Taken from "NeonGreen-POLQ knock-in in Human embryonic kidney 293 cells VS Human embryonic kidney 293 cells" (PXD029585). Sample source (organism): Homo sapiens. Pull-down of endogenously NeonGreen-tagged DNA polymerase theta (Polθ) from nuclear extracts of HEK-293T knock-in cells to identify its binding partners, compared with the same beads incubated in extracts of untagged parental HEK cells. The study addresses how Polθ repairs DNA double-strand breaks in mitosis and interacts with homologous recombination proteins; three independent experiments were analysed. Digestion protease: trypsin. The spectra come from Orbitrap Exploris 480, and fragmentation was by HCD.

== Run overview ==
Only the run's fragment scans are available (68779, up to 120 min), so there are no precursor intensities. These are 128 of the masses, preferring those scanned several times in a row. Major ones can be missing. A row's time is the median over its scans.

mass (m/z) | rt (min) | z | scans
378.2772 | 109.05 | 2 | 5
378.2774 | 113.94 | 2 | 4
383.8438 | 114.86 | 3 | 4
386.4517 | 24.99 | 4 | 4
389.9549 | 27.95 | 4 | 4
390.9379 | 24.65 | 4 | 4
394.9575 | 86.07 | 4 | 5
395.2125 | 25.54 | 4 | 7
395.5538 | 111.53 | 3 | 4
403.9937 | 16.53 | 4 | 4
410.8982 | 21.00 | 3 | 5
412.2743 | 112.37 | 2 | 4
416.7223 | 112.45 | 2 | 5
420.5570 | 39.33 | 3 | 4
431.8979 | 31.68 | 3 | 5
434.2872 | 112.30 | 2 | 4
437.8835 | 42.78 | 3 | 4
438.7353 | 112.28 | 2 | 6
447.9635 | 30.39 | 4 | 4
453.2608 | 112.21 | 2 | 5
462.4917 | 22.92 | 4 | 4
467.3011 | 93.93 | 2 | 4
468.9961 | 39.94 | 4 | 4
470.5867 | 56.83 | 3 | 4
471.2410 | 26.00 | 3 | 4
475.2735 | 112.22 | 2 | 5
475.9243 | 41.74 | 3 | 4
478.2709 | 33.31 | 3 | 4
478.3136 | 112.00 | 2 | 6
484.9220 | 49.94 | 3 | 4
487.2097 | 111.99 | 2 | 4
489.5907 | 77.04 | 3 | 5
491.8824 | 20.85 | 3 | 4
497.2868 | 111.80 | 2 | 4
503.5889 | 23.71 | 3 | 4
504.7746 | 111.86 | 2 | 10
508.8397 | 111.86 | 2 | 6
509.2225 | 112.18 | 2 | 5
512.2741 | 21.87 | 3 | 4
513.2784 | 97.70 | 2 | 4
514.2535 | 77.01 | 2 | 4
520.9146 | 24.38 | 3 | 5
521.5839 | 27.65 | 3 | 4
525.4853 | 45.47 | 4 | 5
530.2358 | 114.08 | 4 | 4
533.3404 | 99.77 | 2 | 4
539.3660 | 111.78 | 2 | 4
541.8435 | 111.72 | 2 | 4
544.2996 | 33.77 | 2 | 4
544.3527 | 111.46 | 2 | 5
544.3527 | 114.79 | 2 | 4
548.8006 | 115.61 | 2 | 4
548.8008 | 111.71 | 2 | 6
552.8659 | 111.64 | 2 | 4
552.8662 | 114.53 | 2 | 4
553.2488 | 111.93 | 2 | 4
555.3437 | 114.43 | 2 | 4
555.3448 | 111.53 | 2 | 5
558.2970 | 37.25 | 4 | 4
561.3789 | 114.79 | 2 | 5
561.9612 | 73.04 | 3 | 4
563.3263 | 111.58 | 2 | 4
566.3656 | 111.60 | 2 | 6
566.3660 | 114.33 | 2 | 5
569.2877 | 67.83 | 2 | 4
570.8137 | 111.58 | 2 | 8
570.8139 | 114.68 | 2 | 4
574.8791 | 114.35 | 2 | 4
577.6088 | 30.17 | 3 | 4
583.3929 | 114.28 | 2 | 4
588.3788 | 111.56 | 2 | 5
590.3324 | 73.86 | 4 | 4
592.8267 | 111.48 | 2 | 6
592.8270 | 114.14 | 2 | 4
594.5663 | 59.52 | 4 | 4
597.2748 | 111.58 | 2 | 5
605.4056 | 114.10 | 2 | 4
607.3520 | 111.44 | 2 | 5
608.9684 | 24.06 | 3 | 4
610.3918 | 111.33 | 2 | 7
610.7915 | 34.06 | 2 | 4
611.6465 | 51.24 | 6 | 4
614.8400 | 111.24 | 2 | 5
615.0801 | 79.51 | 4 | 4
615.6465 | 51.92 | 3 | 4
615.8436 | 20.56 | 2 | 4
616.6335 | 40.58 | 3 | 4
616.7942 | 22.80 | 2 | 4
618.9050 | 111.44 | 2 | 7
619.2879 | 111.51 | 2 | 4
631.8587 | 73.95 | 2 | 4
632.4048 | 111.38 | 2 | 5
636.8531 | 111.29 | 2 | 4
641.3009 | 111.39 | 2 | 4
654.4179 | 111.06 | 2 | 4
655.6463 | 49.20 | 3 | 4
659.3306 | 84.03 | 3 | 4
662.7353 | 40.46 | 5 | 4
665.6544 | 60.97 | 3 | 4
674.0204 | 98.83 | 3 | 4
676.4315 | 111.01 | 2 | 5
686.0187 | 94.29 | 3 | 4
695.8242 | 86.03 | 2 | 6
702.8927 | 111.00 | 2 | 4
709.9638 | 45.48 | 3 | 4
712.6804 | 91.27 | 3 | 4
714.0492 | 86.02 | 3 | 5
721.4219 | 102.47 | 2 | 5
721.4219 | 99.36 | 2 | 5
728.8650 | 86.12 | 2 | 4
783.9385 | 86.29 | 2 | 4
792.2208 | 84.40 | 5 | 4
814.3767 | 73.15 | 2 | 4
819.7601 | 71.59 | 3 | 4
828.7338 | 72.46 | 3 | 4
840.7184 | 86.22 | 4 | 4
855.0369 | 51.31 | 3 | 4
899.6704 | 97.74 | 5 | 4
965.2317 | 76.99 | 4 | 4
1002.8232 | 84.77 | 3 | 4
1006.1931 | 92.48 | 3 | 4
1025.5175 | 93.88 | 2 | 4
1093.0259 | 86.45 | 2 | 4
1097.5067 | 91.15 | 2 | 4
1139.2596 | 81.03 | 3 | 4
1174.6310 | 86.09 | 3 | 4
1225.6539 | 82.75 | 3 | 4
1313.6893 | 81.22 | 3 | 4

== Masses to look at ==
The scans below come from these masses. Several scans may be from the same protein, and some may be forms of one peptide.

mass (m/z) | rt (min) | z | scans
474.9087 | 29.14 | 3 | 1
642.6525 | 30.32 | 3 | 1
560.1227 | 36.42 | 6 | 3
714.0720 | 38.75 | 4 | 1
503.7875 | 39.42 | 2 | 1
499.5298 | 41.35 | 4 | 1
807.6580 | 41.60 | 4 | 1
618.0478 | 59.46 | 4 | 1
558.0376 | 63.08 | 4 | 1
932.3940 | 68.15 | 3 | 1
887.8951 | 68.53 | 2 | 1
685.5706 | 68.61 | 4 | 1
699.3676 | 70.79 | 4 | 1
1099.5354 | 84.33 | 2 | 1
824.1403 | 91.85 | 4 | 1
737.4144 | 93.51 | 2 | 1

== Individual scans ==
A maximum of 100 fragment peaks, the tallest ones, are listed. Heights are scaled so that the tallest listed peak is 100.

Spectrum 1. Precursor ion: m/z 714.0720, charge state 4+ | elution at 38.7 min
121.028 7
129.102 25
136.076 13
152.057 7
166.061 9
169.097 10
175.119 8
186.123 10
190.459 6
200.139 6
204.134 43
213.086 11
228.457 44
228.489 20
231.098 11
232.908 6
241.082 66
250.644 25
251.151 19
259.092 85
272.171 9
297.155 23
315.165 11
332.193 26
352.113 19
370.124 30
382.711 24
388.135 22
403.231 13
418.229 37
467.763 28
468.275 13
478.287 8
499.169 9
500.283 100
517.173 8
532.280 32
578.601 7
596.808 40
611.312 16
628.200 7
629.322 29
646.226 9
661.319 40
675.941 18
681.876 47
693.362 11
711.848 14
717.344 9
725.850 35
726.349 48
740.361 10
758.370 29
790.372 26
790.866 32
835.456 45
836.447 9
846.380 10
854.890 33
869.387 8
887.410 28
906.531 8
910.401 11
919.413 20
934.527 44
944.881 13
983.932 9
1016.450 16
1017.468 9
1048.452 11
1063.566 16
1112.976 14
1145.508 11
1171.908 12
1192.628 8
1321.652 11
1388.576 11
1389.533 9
Fragment annotation: 500.283 is y5 | 259.092 is int EE | 241.082 is int EE-H2O | 726.349 is b13 2+ iso1 | 835.456 is b8 | 934.527 is b9 | 204.134 is y2 | 661.319 is b12 2+ | 596.808 is b11 2+ | 418.229 is b8 2+ | 725.850 is b13 2+ | 854.890 is b15 2+ | 532.280 is b10 2+ | 370.124 is int EEE-H2O | 629.322 is y6 | 758.370 is y7 | 467.763 is b9 2+ | 887.410 is y8 | 790.372 is b14 2+ | 332.193 is y3 | 129.102 is y1-H2O | 250.644 is y5 2+ | 382.711 is b7 2+ | 297.155 is int PAQ | 388.135 is int EEE | 919.413 is b16 2+ | 1063.566 is b10 | 611.312 is y6-H2O | 1016.450 is y9 | 1112.976 is b19 2+ | 403.231 is y4 | 315.165 is y6 2+ | 910.401 is b16-H2O 2+ | 1145.508 is y10 | 1048.452 is b18 2+ | 231.098 is int EE-CO | 1321.652 is b12 | 169.097 is int PA | 846.380 is b15-NH3 2+ | 186.123 is y2-H2O | 740.361 is y7-H2O | 983.932 is b17 2+ | 717.344 is b13-NH3 2+ | 478.287 is b4 | 869.387 is y8-H2O | 906.531 is a9
Likeliest peptide: HRALSQAAVEEEEEEEEEEEPAQGK
Chance of being right: 99%
Protein: RRP12-like protein (RRP12, Q5JTH9)

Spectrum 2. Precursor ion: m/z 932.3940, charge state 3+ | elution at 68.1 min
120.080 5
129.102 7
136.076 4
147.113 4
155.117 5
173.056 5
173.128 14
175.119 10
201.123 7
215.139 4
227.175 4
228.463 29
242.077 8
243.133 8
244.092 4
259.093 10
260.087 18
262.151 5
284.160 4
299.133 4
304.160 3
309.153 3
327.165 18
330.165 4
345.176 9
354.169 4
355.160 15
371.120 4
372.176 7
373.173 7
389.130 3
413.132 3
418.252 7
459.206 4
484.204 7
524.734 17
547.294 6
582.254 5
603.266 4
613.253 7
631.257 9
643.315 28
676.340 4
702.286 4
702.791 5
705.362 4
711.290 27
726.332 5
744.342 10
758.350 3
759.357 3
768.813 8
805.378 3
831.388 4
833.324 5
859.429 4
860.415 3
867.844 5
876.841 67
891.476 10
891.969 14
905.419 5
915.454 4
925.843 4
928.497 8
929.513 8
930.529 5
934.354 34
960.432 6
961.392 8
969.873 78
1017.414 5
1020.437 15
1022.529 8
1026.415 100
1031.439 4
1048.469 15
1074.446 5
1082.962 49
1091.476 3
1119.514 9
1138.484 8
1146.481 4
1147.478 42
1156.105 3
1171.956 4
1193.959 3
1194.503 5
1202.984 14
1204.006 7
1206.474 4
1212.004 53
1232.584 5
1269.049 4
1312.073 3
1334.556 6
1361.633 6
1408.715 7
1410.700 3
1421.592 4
Fragment annotation: 1026.415 is y17 2+ | 969.873 is y16 2+ | 876.841 is y14 2+ | 1212.004 is y20 2+ | 1082.962 is y18 2+ | 1147.478 is y19 2+ | 934.354 is y15 2+ | 711.290 is y11 2+ | 260.087 is b3 | 524.734 is y8 2+ | 1048.469 is y8 | 355.160 is b4-H2O | 173.128 is int SI-CO | 1202.984 is y20-H2O 2+ | 744.342 is b7 | 259.093 is int EE | 175.119 is y1 | 631.257 is b6 | 345.176 is a4 | 242.077 is b3-H2O | 768.813 is y12 2+ | 243.133 is int IE | 1138.484 is y19-H2O 2+ | 372.176 is int IEE | 613.253 is b6-H2O | 201.123 is int SI | 484.204 is b5-H2O | 373.173 is b4 | 418.252 is y3 | 547.294 is y4 | 726.332 is b7-H2O | 1017.414 is y17-H2O 2+ | 173.056 is b2 | 702.791 is y11-H2O 2+ iso1 | 582.254 is y9 2+ | 833.324 is y13 2+ | 1074.446 is y18-NH3 2+ | 867.844 is y14-H2O 2+ | 262.151 is y2 | 215.139 is int IE-CO | 925.843 is y15-NH3 2+ | 459.206 is y7-NH3 2+ | 1146.481 is y9-NH3 | 244.092 is int NE | 227.175 is int IL | 702.286 is y11-H2O 2+ | 603.266 is a6 | 1031.439 is y8-NH3 | 1421.592 is y11 | 330.165 is y5-NH3 2+ | 676.340 is y5 | 805.378 is y6 | 1312.073 is y22 2+
Likeliest peptide: GDSIEEILADSEDEEDNEEEERSR
Chance of being right: 99%
Protein: RRP12-like protein (RRP12, Q5JTH9)

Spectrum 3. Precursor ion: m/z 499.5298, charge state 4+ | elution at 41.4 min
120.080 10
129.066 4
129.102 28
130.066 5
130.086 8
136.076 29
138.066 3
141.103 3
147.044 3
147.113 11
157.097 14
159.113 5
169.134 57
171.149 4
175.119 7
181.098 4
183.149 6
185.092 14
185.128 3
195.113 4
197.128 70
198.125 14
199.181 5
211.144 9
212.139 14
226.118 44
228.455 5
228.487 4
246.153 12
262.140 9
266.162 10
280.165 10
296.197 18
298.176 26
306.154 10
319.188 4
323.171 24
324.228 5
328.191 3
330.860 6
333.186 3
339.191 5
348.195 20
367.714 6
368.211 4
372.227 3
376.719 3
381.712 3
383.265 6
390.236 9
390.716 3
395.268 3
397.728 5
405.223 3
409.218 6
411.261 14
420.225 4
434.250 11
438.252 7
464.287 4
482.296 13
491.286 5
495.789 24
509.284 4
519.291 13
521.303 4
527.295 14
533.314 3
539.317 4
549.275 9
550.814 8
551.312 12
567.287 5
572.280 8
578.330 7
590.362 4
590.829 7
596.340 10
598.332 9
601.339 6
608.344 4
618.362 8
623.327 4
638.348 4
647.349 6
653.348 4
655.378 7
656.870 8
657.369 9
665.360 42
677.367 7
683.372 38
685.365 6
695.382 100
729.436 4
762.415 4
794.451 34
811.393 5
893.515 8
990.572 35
Fragment annotation: 695.382 is y6 | 197.128 is int PV | 169.134 is int PV-CO | 226.118 is int PQ | 665.360 is b8-H2O | 683.372 is b8 | 990.572 is y9 | 794.451 is y7 | 129.102 is y1-H2O | 298.176 is b3 | 495.789 is y9 2+ | 323.171 is int PPQ | 348.195 is y6 2+ | 296.197 is int PVV | 411.261 is b4 | 527.295 is y4 | 185.092 is b2 | 198.125 is int PQ-CO | 157.097 is a2 | 482.296 is b5 | 519.291 is int PPQPV | 551.312 is y10-NH3 2+ | 147.113 is y1 | 434.250 is int PAHK | 596.340 is b7 | 266.162 is int HK | 306.154 is int PAH | 280.165 is b3-H2O | 211.144 is int PL | 598.332 is y5 | 549.275 is int PAHKD | 262.140 is y2 | 657.369 is y12 2+ iso1 | 390.236 is y3 | 893.515 is y8 | 550.814 is y10-H2O 2+ | 656.870 is y12 2+ | 130.086 is y1-NH3 | 618.362 is int PPQPVV | 438.252 is y12 3+ | 655.378 is a8 | 677.367 is y6-H2O | 578.330 is b7-H2O | 330.860 is y9 3+ | 383.265 is a4 | 183.149 is int PL-CO | 397.728 is y7 2+ | 324.228 is int PLL | 339.191 is y6-H2O 2+ | 608.344 is y11 2+ | 539.317 is b6 | 762.415 is b9-H2O | 195.113 is int PP | 464.287 is b5-H2O | 420.225 is int PPQP | 509.284 is y4-H2O | 129.066 is int AG | 521.303 is b6-H2O | 395.268 is int PLLA | 372.227 is y3-H2O | 405.223 is int VPAH | 185.128 is int LA
Likeliest peptide: SPLLAGGSPPQPVVPAHKDK
Chance of being right: 98%
Protein: Nucleoporin NUP35 (NUP35, Q8NFH5)

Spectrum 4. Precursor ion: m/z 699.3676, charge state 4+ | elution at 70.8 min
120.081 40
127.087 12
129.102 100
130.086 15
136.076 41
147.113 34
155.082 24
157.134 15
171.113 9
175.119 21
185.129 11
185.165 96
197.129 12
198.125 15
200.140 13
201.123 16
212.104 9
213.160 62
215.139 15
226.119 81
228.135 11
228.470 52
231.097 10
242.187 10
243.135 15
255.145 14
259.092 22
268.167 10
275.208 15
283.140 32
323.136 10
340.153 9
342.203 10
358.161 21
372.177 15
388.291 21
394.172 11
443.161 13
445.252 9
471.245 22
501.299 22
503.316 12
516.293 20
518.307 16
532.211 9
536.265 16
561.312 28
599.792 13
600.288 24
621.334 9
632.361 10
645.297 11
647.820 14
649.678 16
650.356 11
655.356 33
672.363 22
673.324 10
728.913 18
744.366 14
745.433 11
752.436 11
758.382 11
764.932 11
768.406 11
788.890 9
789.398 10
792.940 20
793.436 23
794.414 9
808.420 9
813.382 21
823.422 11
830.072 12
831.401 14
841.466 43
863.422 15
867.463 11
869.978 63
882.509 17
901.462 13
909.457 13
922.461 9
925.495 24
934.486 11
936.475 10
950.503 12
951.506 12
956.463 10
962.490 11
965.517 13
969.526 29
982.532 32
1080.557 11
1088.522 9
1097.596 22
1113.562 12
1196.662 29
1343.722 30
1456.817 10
Fragment annotation: 129.102 is y1-H2O | 185.165 is a2 | 226.119 is int PQ | 869.978 is y16 2+ | 213.160 is b2 | 841.466 is y15 2+ | 120.081 is imm(F) | 147.113 is y1 | 655.356 is y18 3+ | 982.532 is y18 2+ | 283.140 is int PQG | 1343.722 is y11 | 969.526 is y8 | 1196.662 is y10 | 561.312 is y15 3+ | 925.495 is y17-NH3 2+ | 155.082 is int GP | 793.436 is y14 2+ iso1 | 672.363 is y11 2+ | 1097.596 is y9 | 259.092 is int EE | 471.245 is b4 | 388.291 is y3 | 813.382 is b8-H2O | 358.161 is int EEV | 792.940 is y14 2+ | 728.913 is y12 2+ | 882.509 is y7 | 130.086 is y1-NH3 | 243.135 is int LE | 157.134 is int AL-CO | 198.125 is int PQ-CO | 215.139 is int LE-CO | 275.208 is y2 | 372.177 is int LEE | 744.366 is b7 | 831.401 is b8 | 200.140 is int VQ-CO | 503.316 is y4 | 127.087 is int GP-CO | 228.135 is int VQ | 185.129 is int AL | 1080.557 is y9-NH3 | 242.187 is int LK | 632.361 is y5 | 1456.817 is y12 | 342.203 is b3 | 231.097 is int EE-CO | 673.324 is b6 | 212.104 is int GPG
Likeliest peptide: VLEEVCASPQGPGALFVQSHLEDLKK
Chance of being right: 99%
Protein: RRP12-like protein (RRP12, Q5JTH9)

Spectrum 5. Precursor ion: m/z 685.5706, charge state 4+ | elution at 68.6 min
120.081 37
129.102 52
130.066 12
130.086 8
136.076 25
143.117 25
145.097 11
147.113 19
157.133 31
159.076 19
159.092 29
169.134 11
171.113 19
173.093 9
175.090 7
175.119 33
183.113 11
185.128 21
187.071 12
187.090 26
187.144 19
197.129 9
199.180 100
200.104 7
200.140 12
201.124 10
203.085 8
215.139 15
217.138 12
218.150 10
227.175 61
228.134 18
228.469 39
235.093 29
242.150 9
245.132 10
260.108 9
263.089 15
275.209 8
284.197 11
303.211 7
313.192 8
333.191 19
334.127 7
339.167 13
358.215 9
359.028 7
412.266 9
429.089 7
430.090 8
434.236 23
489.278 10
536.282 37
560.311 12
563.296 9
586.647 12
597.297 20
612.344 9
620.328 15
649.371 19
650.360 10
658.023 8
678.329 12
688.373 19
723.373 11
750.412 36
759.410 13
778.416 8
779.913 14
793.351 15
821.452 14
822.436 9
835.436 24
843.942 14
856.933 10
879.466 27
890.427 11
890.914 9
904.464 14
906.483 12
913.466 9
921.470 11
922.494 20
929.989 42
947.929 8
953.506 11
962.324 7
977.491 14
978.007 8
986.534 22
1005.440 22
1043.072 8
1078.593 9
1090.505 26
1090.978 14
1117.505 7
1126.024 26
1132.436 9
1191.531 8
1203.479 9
Fragment annotation: 199.180 is a2 | 227.175 is b2 | 129.102 is y1-H2O | 120.081 is imm(F) | 536.282 is y5 | 750.412 is y7 | 136.076 is imm(Y) | 922.494 is y9 | 147.113 is y1 | 649.371 is y6 | 821.452 is y8 | 200.140 is y2-H2O | 183.113 is y3 2+ | 218.150 is y2 | 201.124 is y2-NH3 | 358.215 is b3 | 242.150 is int AGI | 1191.531 is y23 2+ | 130.086 is y1-NH3
Likeliest peptide: LLMM(+15.99)AGIDDCYTSARGCTATLGNFAK
Chance of being right: 85%
Protein: Small ribosomal subunit protein uS5 (RPS2, P15880)

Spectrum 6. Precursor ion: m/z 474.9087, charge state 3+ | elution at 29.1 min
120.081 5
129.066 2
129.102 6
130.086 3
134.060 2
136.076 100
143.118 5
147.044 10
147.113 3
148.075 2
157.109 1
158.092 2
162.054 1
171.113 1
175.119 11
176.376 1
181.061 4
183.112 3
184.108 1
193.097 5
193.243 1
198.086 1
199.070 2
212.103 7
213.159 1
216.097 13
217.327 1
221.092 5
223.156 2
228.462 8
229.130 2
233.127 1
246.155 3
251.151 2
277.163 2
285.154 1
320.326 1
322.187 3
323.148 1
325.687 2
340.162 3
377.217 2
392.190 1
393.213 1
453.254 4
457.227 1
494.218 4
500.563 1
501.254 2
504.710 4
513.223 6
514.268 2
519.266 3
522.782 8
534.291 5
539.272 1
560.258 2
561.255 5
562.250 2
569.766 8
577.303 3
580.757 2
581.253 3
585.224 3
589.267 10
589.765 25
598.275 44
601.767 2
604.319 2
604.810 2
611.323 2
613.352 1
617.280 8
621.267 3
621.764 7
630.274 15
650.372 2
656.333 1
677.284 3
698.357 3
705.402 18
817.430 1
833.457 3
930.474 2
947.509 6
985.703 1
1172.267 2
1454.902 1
Fragment annotation: 136.076 is imm(Y) | 705.402 is y6 | 216.097 is b2 | 522.782 is y9 2+ | 129.102 is y1-H2O | 947.509 is y8 | 120.081 is imm(F) | 147.113 is y1 | 340.162 is int PNQ | 130.086 is y1-NH3 | 833.457 is y7 | 514.268 is y9-NH3 2+ | 604.319 is y10 2+ | 199.070 is b2-NH3 | 930.474 is y8-NH3 | 198.086 is b2-H2O
Likeliest peptide: SQYPNQPTRFGK
Chance of being right: 99%
Protein: COUP transcription factor 2 (NR2F2, P24468)

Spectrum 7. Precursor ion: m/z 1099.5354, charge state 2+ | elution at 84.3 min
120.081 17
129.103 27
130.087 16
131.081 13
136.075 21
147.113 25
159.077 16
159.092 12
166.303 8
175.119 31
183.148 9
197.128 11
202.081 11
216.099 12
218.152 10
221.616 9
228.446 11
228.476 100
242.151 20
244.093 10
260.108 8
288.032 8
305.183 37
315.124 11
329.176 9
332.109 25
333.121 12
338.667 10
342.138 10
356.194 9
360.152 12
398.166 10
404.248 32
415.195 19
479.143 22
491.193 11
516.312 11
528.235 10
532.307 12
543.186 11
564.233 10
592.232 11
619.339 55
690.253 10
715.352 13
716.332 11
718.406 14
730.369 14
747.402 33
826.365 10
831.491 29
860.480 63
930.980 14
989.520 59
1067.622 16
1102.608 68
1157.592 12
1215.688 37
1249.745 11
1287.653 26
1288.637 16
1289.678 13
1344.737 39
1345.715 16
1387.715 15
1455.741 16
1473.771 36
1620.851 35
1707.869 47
Fragment annotation: 1102.608 is y10 | 860.480 is y8 | 989.520 is y9 | 619.339 is y6 | 1707.869 is y15 | 1344.737 is y12 | 305.183 is y3 | 1215.688 is y11 | 1473.771 is y13 | 1620.851 is y14 | 747.402 is y7 | 404.248 is y4 | 129.103 is y1-H2O | 147.113 is y1 | 242.151 is int LQ | 120.081 is imm(F) | 1455.741 is y13-H2O | 159.077 is b2 | 130.087 is y1-NH3 | 730.369 is y7-NH3 | 131.081 is a2 | 532.307 is y5 | 216.099 is int QS | 333.121 is int SNM | 360.152 is b4 | 202.081 is int SN | 491.193 is b5 | 342.138 is b4-H2O
Likeliest peptide: GTSNMSFEELLELQSQVGTK
Chance of being right: 99%
Protein: Ribosomal RNA processing protein 36 homolog (RRP36, Q96EU6)

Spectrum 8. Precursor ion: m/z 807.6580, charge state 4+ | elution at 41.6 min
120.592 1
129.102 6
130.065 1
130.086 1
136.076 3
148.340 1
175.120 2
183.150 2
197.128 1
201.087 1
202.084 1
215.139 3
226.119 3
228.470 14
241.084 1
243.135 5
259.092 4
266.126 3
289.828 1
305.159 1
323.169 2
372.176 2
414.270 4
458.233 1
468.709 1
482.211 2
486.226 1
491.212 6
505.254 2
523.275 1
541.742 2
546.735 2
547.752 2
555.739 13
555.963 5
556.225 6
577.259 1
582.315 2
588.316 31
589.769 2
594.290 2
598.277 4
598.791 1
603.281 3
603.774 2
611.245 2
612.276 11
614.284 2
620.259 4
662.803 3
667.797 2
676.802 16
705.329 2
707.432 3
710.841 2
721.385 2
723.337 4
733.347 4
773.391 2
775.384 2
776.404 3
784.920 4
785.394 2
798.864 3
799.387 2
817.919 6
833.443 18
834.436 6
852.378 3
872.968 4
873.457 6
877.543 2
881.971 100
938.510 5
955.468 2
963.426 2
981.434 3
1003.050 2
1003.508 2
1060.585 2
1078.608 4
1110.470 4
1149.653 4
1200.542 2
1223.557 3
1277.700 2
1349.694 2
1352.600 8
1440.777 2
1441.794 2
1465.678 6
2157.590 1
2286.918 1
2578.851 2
Fragment annotation: 881.971 is y17 2+ | 588.316 is y17 3+ | 833.443 is y16 2+ | 676.802 is b11 2+ | 555.739 is b9 2+ | 612.276 is b10 2+ | 1352.600 is b11 | 129.102 is y1-H2O | 873.457 is y17-NH3 2+ | 491.212 is b8 2+ | 1465.678 is b12 | 243.135 is int EL | 938.510 is y18 2+ | 555.963 is y16 3+ | 259.092 is int EE | 1110.470 is b9 | 723.337 is b6 | 733.347 is b12 2+ | 872.968 is y17-H2O 2+ | 784.920 is y15 2+ | 1149.653 is y12 | 414.270 is y4 | 1078.608 is y11 | 707.432 is y6 | 215.139 is int EL-CO | 266.126 is b2 | 136.076 is imm(Y) | 226.119 is int PQ | 603.281 is b10-H2O 2+ | 852.378 is b7 | 1223.557 is b10 | 776.404 is y15-NH3 2+ | 981.434 is b8 | 546.735 is b9-H2O 2+ | 603.774 is b10-NH3 2+ | 667.797 is b11-H2O 2+ | 963.426 is b8-H2O | 1060.585 is y11-H2O | 482.211 is b8-H2O 2+ | 773.391 is y28 4+ | 1003.050 is y19 2+ | 505.254 is b4-H2O | 705.329 is b6-H2O | 1277.700 is y13 | 877.543 is y8 | 323.169 is int PPQ | 372.176 is int EEL | 1440.777 is y14 | 594.290 is b5 | 241.084 is int EE-H2O | 197.128 is int PV | 201.087 is int EA | 130.086 is y1-NH3 | 202.084 is int GGS
Likeliest peptide: HQKEAEEEELEIPPQYQAGGSGIHRPVAK
Chance of being right: 99%
Protein: RRP12-like protein (RRP12, Q5JTH9)

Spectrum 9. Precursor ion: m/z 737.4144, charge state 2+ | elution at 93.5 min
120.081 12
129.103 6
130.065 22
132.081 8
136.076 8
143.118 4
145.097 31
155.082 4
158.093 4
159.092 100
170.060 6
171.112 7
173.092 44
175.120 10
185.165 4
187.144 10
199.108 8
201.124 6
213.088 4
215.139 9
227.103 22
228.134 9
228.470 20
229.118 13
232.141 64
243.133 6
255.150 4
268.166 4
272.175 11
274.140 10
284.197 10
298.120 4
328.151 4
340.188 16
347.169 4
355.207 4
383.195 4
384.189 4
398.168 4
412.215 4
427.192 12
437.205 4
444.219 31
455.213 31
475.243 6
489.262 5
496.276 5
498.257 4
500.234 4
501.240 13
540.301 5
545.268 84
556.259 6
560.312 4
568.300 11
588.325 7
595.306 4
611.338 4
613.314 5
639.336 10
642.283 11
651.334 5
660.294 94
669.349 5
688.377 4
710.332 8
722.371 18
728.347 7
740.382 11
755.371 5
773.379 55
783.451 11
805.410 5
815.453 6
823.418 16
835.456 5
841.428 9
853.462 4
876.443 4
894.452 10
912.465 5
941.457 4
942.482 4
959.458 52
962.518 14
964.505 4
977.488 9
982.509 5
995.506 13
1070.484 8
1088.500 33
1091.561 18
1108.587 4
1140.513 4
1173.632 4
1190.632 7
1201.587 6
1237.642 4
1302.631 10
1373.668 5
Fragment annotation: 159.092 is imm(W) | 1091.561 is y8 | 962.518 is y7 | 120.081 is imm(F) | 175.120 is y1 | 284.197 is b3 | 1190.632 is y9 | 171.112 is b2 | 588.325 is y4 | 475.243 is y3 | 815.453 is y6 | 158.093 is y1-NH3 | 143.118 is a2
Likeliest peptide: LGLVEFNILWNR
Chance of being right: 99%
Protein: Calpain-1 catalytic subunit (CAPN1, P07384)

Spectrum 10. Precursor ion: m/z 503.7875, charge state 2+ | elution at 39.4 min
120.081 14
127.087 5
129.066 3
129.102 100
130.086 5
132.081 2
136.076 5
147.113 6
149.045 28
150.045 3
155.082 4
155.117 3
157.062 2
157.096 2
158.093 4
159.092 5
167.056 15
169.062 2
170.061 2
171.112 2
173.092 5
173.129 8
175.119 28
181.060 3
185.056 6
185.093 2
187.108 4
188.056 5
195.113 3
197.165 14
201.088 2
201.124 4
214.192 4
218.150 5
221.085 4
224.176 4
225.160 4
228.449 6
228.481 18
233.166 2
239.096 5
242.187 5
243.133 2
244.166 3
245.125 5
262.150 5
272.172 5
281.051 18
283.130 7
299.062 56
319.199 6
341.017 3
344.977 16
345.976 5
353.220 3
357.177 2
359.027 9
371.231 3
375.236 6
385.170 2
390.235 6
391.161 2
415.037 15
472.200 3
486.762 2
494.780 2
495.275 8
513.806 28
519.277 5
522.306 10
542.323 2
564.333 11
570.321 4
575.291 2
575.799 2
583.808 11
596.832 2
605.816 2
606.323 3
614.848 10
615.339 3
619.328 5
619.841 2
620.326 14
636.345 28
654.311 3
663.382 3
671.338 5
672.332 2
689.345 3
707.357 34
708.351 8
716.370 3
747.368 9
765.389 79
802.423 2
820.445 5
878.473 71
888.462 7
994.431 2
Fragment annotation: 765.389 is y6 | 878.473 is y7 | 175.119 is y1 | 636.345 is y5 | 120.081 is imm(F) | 522.306 is y4 | 747.368 is y6-H2O | 495.275 is precursor-NH3 2+ | 375.236 is y3 | 262.150 is y2 | 242.187 is b2 | 245.125 is y2-NH3 | 619.328 is y5-NH3 | 225.160 is b2-NH3 | 158.093 is y1-NH3 | 224.176 is b2-H2O | 214.192 is a2 | 371.231 is b3 | 353.220 is b3-H2O | 357.177 is int LEN | 391.161 is int ENF | 494.780 is precursor-H2O 2+
Likeliest peptide: KLENFLSR
Chance of being right: 99%
Protein: Ribosomal RNA processing protein 36 homolog (RRP36, Q96EU6)

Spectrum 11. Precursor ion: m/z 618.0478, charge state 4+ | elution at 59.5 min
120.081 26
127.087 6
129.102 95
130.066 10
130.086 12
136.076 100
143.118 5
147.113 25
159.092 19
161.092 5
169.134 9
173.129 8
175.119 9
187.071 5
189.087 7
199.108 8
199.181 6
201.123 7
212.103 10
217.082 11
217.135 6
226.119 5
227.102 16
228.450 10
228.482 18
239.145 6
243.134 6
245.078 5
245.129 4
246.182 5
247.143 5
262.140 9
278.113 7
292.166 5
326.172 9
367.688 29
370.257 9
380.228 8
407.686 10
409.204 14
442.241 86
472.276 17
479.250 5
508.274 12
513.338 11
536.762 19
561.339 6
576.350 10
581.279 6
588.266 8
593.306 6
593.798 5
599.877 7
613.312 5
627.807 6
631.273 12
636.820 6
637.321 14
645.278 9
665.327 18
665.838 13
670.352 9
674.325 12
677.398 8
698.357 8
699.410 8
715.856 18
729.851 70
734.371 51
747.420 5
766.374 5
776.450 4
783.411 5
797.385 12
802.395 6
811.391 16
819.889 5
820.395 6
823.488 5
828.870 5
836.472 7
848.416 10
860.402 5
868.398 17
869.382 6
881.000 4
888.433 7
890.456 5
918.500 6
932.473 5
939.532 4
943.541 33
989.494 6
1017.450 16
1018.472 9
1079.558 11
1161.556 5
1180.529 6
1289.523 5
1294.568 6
Fragment annotation: 136.076 is imm(Y) | 129.102 is y1-H2O | 442.241 is b4 | 729.851 is b13 2+ | 734.371 is y6 | 367.688 is y6 2+ | 120.081 is imm(F) | 147.113 is y1 | 536.762 is b9 2+ | 665.327 is b12 2+ | 868.398 is b15 2+ | 811.391 is b14 2+ | 227.102 is int PE | 637.321 is y5 | 409.204 is y3 | 130.086 is y1-NH3 | 508.274 is y4 | 212.103 is int NP | 848.416 is y7 | 262.140 is y2 | 326.172 is int PEV | 199.108 is int PE-CO | 588.266 is int PEVFD | 173.129 is int LS-CO | 201.123 is int LS | 278.113 is int YN | 1180.529 is y10-NH3 | 627.807 is b11-H2O 2+ | 636.820 is b11 2+ | 593.306 is b10 2+ | 247.143 is int VF | 479.250 is b8 2+ | 187.071 is int GE | 143.118 is a2
Likeliest peptide: VARDPRFDDLSGEYNPEVFDK
Chance of being right: 99%
Protein: Ribosomal RNA processing protein 36 homolog (RRP36, Q96EU6)

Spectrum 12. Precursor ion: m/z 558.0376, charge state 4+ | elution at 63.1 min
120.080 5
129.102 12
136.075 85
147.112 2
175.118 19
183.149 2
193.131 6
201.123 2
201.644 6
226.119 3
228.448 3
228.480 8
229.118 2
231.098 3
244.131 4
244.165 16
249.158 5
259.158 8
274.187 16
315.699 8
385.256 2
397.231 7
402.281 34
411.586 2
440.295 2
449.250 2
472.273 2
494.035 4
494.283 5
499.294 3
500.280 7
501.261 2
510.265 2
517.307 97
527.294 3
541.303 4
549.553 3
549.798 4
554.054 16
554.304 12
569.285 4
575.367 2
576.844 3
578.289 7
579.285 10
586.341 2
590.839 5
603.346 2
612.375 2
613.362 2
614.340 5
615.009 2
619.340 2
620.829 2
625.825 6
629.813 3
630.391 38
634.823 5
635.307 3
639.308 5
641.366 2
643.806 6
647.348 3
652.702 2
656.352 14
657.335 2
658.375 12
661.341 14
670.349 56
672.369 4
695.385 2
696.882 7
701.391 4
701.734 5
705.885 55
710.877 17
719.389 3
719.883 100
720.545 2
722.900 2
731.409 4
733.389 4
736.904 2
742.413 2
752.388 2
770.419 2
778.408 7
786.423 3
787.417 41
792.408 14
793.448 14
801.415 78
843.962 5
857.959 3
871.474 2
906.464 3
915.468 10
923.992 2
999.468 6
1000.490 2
Fragment annotation: 244.165 is y2 | 129.102 is y1-H2O | 579.285 is b11 2+ | 643.806 is b12 2+ | 614.340 is b5 | 120.080 is imm(F) | 733.389 is y6 | 147.112 is y1 | 501.261 is b4 | 619.340 is y5 | 871.474 is b7 | 586.341 is a5 | 472.273 is y4
Likeliest peptide: SRAWLKEGGGDEPLNFLDPK
Chance of being right: 90%
Protein: RRP12-like protein (RRP12, Q5JTH9)

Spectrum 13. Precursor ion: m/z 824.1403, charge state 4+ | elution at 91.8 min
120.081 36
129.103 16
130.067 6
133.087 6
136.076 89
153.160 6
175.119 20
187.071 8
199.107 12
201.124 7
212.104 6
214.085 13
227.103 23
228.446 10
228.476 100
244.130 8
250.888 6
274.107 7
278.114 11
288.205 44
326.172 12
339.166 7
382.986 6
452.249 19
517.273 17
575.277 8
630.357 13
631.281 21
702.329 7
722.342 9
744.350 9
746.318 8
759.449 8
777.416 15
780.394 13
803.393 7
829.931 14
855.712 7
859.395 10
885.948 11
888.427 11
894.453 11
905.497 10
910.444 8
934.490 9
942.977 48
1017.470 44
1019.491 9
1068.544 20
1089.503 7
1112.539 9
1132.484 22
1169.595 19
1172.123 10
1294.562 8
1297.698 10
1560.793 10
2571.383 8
Fragment annotation: 136.076 is imm(Y) | 942.977 is y15 2+ | 288.205 is y2 | 120.081 is imm(F) | 227.103 is int PE | 1132.484 is b10 | 631.281 is b5 | 175.119 is y1 | 1068.544 is y8 | 1169.595 is y9 | 517.273 is y4 | 777.416 is y6 | 829.931 is y13 2+ | 630.357 is y5 | 780.394 is y12 2+ | 326.172 is int PEV | 199.107 is int PE-CO | 888.427 is y22 3+ | 894.453 is y14 2+ | 885.948 is y14-NH3 2+ | 278.114 is int YN | 1297.698 is y10 | 905.497 is y7 | 859.395 is b7 | 187.071 is int GE | 746.318 is b6 | 244.130 is int DK | 201.124 is int LS | 212.104 is int NP
Likeliest peptide: DPRFDDLSGEYNPEVFDKTYQFLNDIR
Chance of being right: 99%
Protein: Ribosomal RNA processing protein 36 homolog (RRP36, Q96EU6)

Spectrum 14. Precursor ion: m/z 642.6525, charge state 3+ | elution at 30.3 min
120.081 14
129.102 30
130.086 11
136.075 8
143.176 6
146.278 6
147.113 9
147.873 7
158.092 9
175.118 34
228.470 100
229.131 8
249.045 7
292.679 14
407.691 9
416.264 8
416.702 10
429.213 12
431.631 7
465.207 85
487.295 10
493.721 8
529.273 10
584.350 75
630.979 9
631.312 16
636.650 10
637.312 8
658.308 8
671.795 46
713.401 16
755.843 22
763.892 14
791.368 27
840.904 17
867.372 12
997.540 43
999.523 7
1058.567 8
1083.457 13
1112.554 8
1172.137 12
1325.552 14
Fragment annotation: 465.207 is b8 2+ | 584.350 is y6 | 671.795 is b13 2+ | 997.540 is y11 | 175.118 is y1 | 791.368 is b16 2+ | 755.843 is b15 2+ | 840.904 is b17 2+ | 713.401 is y7 | 292.679 is y6 2+ | 763.892 is y15 2+ | 1325.552 is b13-NH3 | 1083.457 is b11-NH3 | 636.650 is precursor-H2O 3+ | 487.295 is y5 | 158.092 is y1-NH3 | 407.691 is b7 2+ | 1112.554 is y12 | 229.131 is y2-NH3 | 416.264 is y4 | 493.721 is b9 2+
Likeliest peptide: GARDREEDGGGLEPAAVAR
Chance of being right: 99%
Protein: Ribosomal RNA processing protein 36 homolog (RRP36, Q96EU6)

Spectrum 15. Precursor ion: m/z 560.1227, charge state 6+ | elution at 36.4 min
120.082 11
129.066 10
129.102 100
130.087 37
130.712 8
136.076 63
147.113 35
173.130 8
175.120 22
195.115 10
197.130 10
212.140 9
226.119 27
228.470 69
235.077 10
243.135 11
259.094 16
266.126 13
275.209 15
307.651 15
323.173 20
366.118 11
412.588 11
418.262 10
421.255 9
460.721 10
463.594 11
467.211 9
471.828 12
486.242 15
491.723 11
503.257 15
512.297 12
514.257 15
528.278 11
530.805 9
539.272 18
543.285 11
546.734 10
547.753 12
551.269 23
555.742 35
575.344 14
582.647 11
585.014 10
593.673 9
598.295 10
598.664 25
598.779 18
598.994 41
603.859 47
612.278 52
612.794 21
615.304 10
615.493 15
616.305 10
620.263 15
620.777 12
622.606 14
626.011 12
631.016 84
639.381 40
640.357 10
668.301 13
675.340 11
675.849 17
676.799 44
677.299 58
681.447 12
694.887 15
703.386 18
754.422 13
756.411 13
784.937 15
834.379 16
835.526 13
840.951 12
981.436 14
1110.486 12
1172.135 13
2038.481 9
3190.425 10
Compared with scan 8, the neutral mass is about 128.09 Da heavier. Shared peaks include scan 8's b2, b8, b9, b9 2+, b10 2+ and b11 2+. Moved by the same mass, divided by the ion's charge: scan 8's y6 to 835.526 (y7 here), y16 3+ to 598.664 (y17 3+ here), y17 3+ to 631.016 (y18 3+ here).
Fragment annotation: 129.102 is y1-H2O | 631.016 is y18 3+ | 136.076 is imm(Y) | 677.299 is b11 2+ iso1 | 612.278 is b10 2+ | 603.859 is y12 2+ | 676.799 is b11 2+ | 598.994 is y17 3+ iso1 | 639.381 is y13 2+ | 130.087 is y1-NH3 | 147.113 is y1 | 555.742 is b9 2+ | 598.664 is y17 3+ | 323.173 is int PPQ | 834.379 is b7-H2O | 275.209 is y2 | 694.887 is y14-NH3 2+ | 784.937 is y15 2+ | 981.436 is b8 | 575.344 is y11 2+ | 668.301 is b11-NH3 2+ | 266.126 is b2 | 835.526 is y7 | 1110.486 is b9 | 681.447 is y6-NH3 | 418.262 is y7 2+ | 546.734 is b9-H2O 2+
Likeliest peptide: HQKEAEEEELEIPPQYQAGGSGIHRPVAKK
Chance of being right: 90%
Protein: RRP12-like protein (RRP12, Q5JTH9)

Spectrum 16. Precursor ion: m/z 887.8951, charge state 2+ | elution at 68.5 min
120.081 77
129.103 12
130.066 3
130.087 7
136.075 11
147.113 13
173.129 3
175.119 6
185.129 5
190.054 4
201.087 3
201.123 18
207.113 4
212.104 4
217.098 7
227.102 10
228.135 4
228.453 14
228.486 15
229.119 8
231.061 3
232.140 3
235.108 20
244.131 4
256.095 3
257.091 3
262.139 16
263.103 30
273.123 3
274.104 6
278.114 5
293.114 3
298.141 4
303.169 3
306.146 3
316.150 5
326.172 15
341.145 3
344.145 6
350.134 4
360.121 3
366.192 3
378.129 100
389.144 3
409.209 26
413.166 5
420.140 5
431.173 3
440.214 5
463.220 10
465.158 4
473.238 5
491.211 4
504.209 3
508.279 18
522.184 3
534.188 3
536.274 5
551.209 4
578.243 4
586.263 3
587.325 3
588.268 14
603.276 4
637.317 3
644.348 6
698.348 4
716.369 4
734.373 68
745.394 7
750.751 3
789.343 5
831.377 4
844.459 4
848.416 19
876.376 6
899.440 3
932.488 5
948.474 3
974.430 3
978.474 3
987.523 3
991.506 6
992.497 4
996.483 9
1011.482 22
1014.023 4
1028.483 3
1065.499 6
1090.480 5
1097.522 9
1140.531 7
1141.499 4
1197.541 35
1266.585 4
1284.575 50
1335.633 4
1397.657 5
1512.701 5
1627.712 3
Against scan 11, this peptide measures about 694.39 Da lighter. Recurring here: scan 11's y1, y2, y3, y4, y5, y6 and y7.
Fragment annotation: 378.129 is b3 | 120.081 is imm(F) | 734.373 is y6 | 1284.575 is y11 | 1197.541 is y10 | 263.103 is b2 | 409.209 is y3 | 1011.482 is y8 | 235.108 is a2 | 848.416 is y7 | 201.123 is int LS | 508.279 is y4 | 262.139 is y2 | 326.172 is int PEV | 588.268 is int PEVFD | 147.113 is y1 | 129.103 is y1-H2O | 136.075 is imm(Y) | 227.102 is int PE | 463.220 is a4 | 229.119 is int DL | 1140.531 is y9 | 130.087 is y1-NH3 | 344.145 is int DDL | 274.104 is int SGE | 1512.701 is y13 | 316.150 is int DLS | 440.214 is int NPEV | 473.238 is int PEVF | 1397.657 is y12 | 278.114 is int YN | 244.131 is y2-H2O | 212.104 is int NP | 298.141 is int DLS-H2O | 578.243 is b5 | 491.211 is b4 | 350.134 is a3 | 716.369 is y6-H2O | 637.317 is y5 | 1627.712 is y14 | 504.209 is int EYNP | 231.061 is int DD | 293.114 is int EY | 360.121 is b3-H2O | 341.145 is int NPE | 256.095 is int SGE-H2O | 173.129 is int LS-CO
Likeliest peptide: FDDLSGEYNPEVFDK
Chance of being right: 99%
Protein: Ribosomal RNA processing protein 36 homolog (RRP36, Q96EU6)

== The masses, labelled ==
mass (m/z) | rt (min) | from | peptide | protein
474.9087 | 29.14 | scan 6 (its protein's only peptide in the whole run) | SQYPNQPTRFGK | NR2F2 (rests on one peptide)
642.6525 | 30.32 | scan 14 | GARDREEDGGGLEPAAVAR | RRP36
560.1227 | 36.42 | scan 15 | HQKEAEEEELEIPPQYQAGGSGIHRPVAKK | RRP12
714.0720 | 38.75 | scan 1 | HRALSQAAVEEEEEEEEEEEPAQGK | RRP12
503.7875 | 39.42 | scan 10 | KLENFLSR | RRP36
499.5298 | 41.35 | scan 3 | SPLLAGGSPPQPVVPAHKDK | NUP35
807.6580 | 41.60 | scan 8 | HQKEAEEEELEIPPQYQAGGSGIHRPVAK | RRP12
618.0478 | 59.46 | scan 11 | VARDPRFDDLSGEYNPEVFDK | RRP36
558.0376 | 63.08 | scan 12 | SRAWLKEGGGDEPLNFLDPK | RRP12
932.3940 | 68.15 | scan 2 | GDSIEEILADSEDEEDNEEEERSR | RRP12
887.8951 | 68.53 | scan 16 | FDDLSGEYNPEVFDK | RRP36
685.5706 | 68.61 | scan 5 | LLMM(+15.99)AGIDDCYTSARGCTATLGNFAK | RPS2
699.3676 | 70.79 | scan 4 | VLEEVCASPQGPGALFVQSHLEDLKK | RRP12
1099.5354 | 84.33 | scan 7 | GTSNMSFEELLELQSQVGTK | RRP36
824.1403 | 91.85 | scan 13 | DPRFDDLSGEYNPEVFDKTYQFLNDIR | RRP36
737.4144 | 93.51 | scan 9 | LGLVEFNILWNR | CAPN1

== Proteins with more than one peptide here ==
- Scans 1, 2, 4, 8, 12 and 15: 6 peptides of RRP12-like protein (RRP12, Q5JTH9). These scans cover residues 794-819, 1045-1093, 1105-1124 and 1197-1226 of its 1297 residues.
- Scans 7, 10, 11, 13, 14 and 16: 6 peptides of Ribosomal RNA processing protein 36 homolog (RRP36, Q96EU6). These scans cover residues 21-39, 44-63, 116-145 and 234-241 of its 259 residues.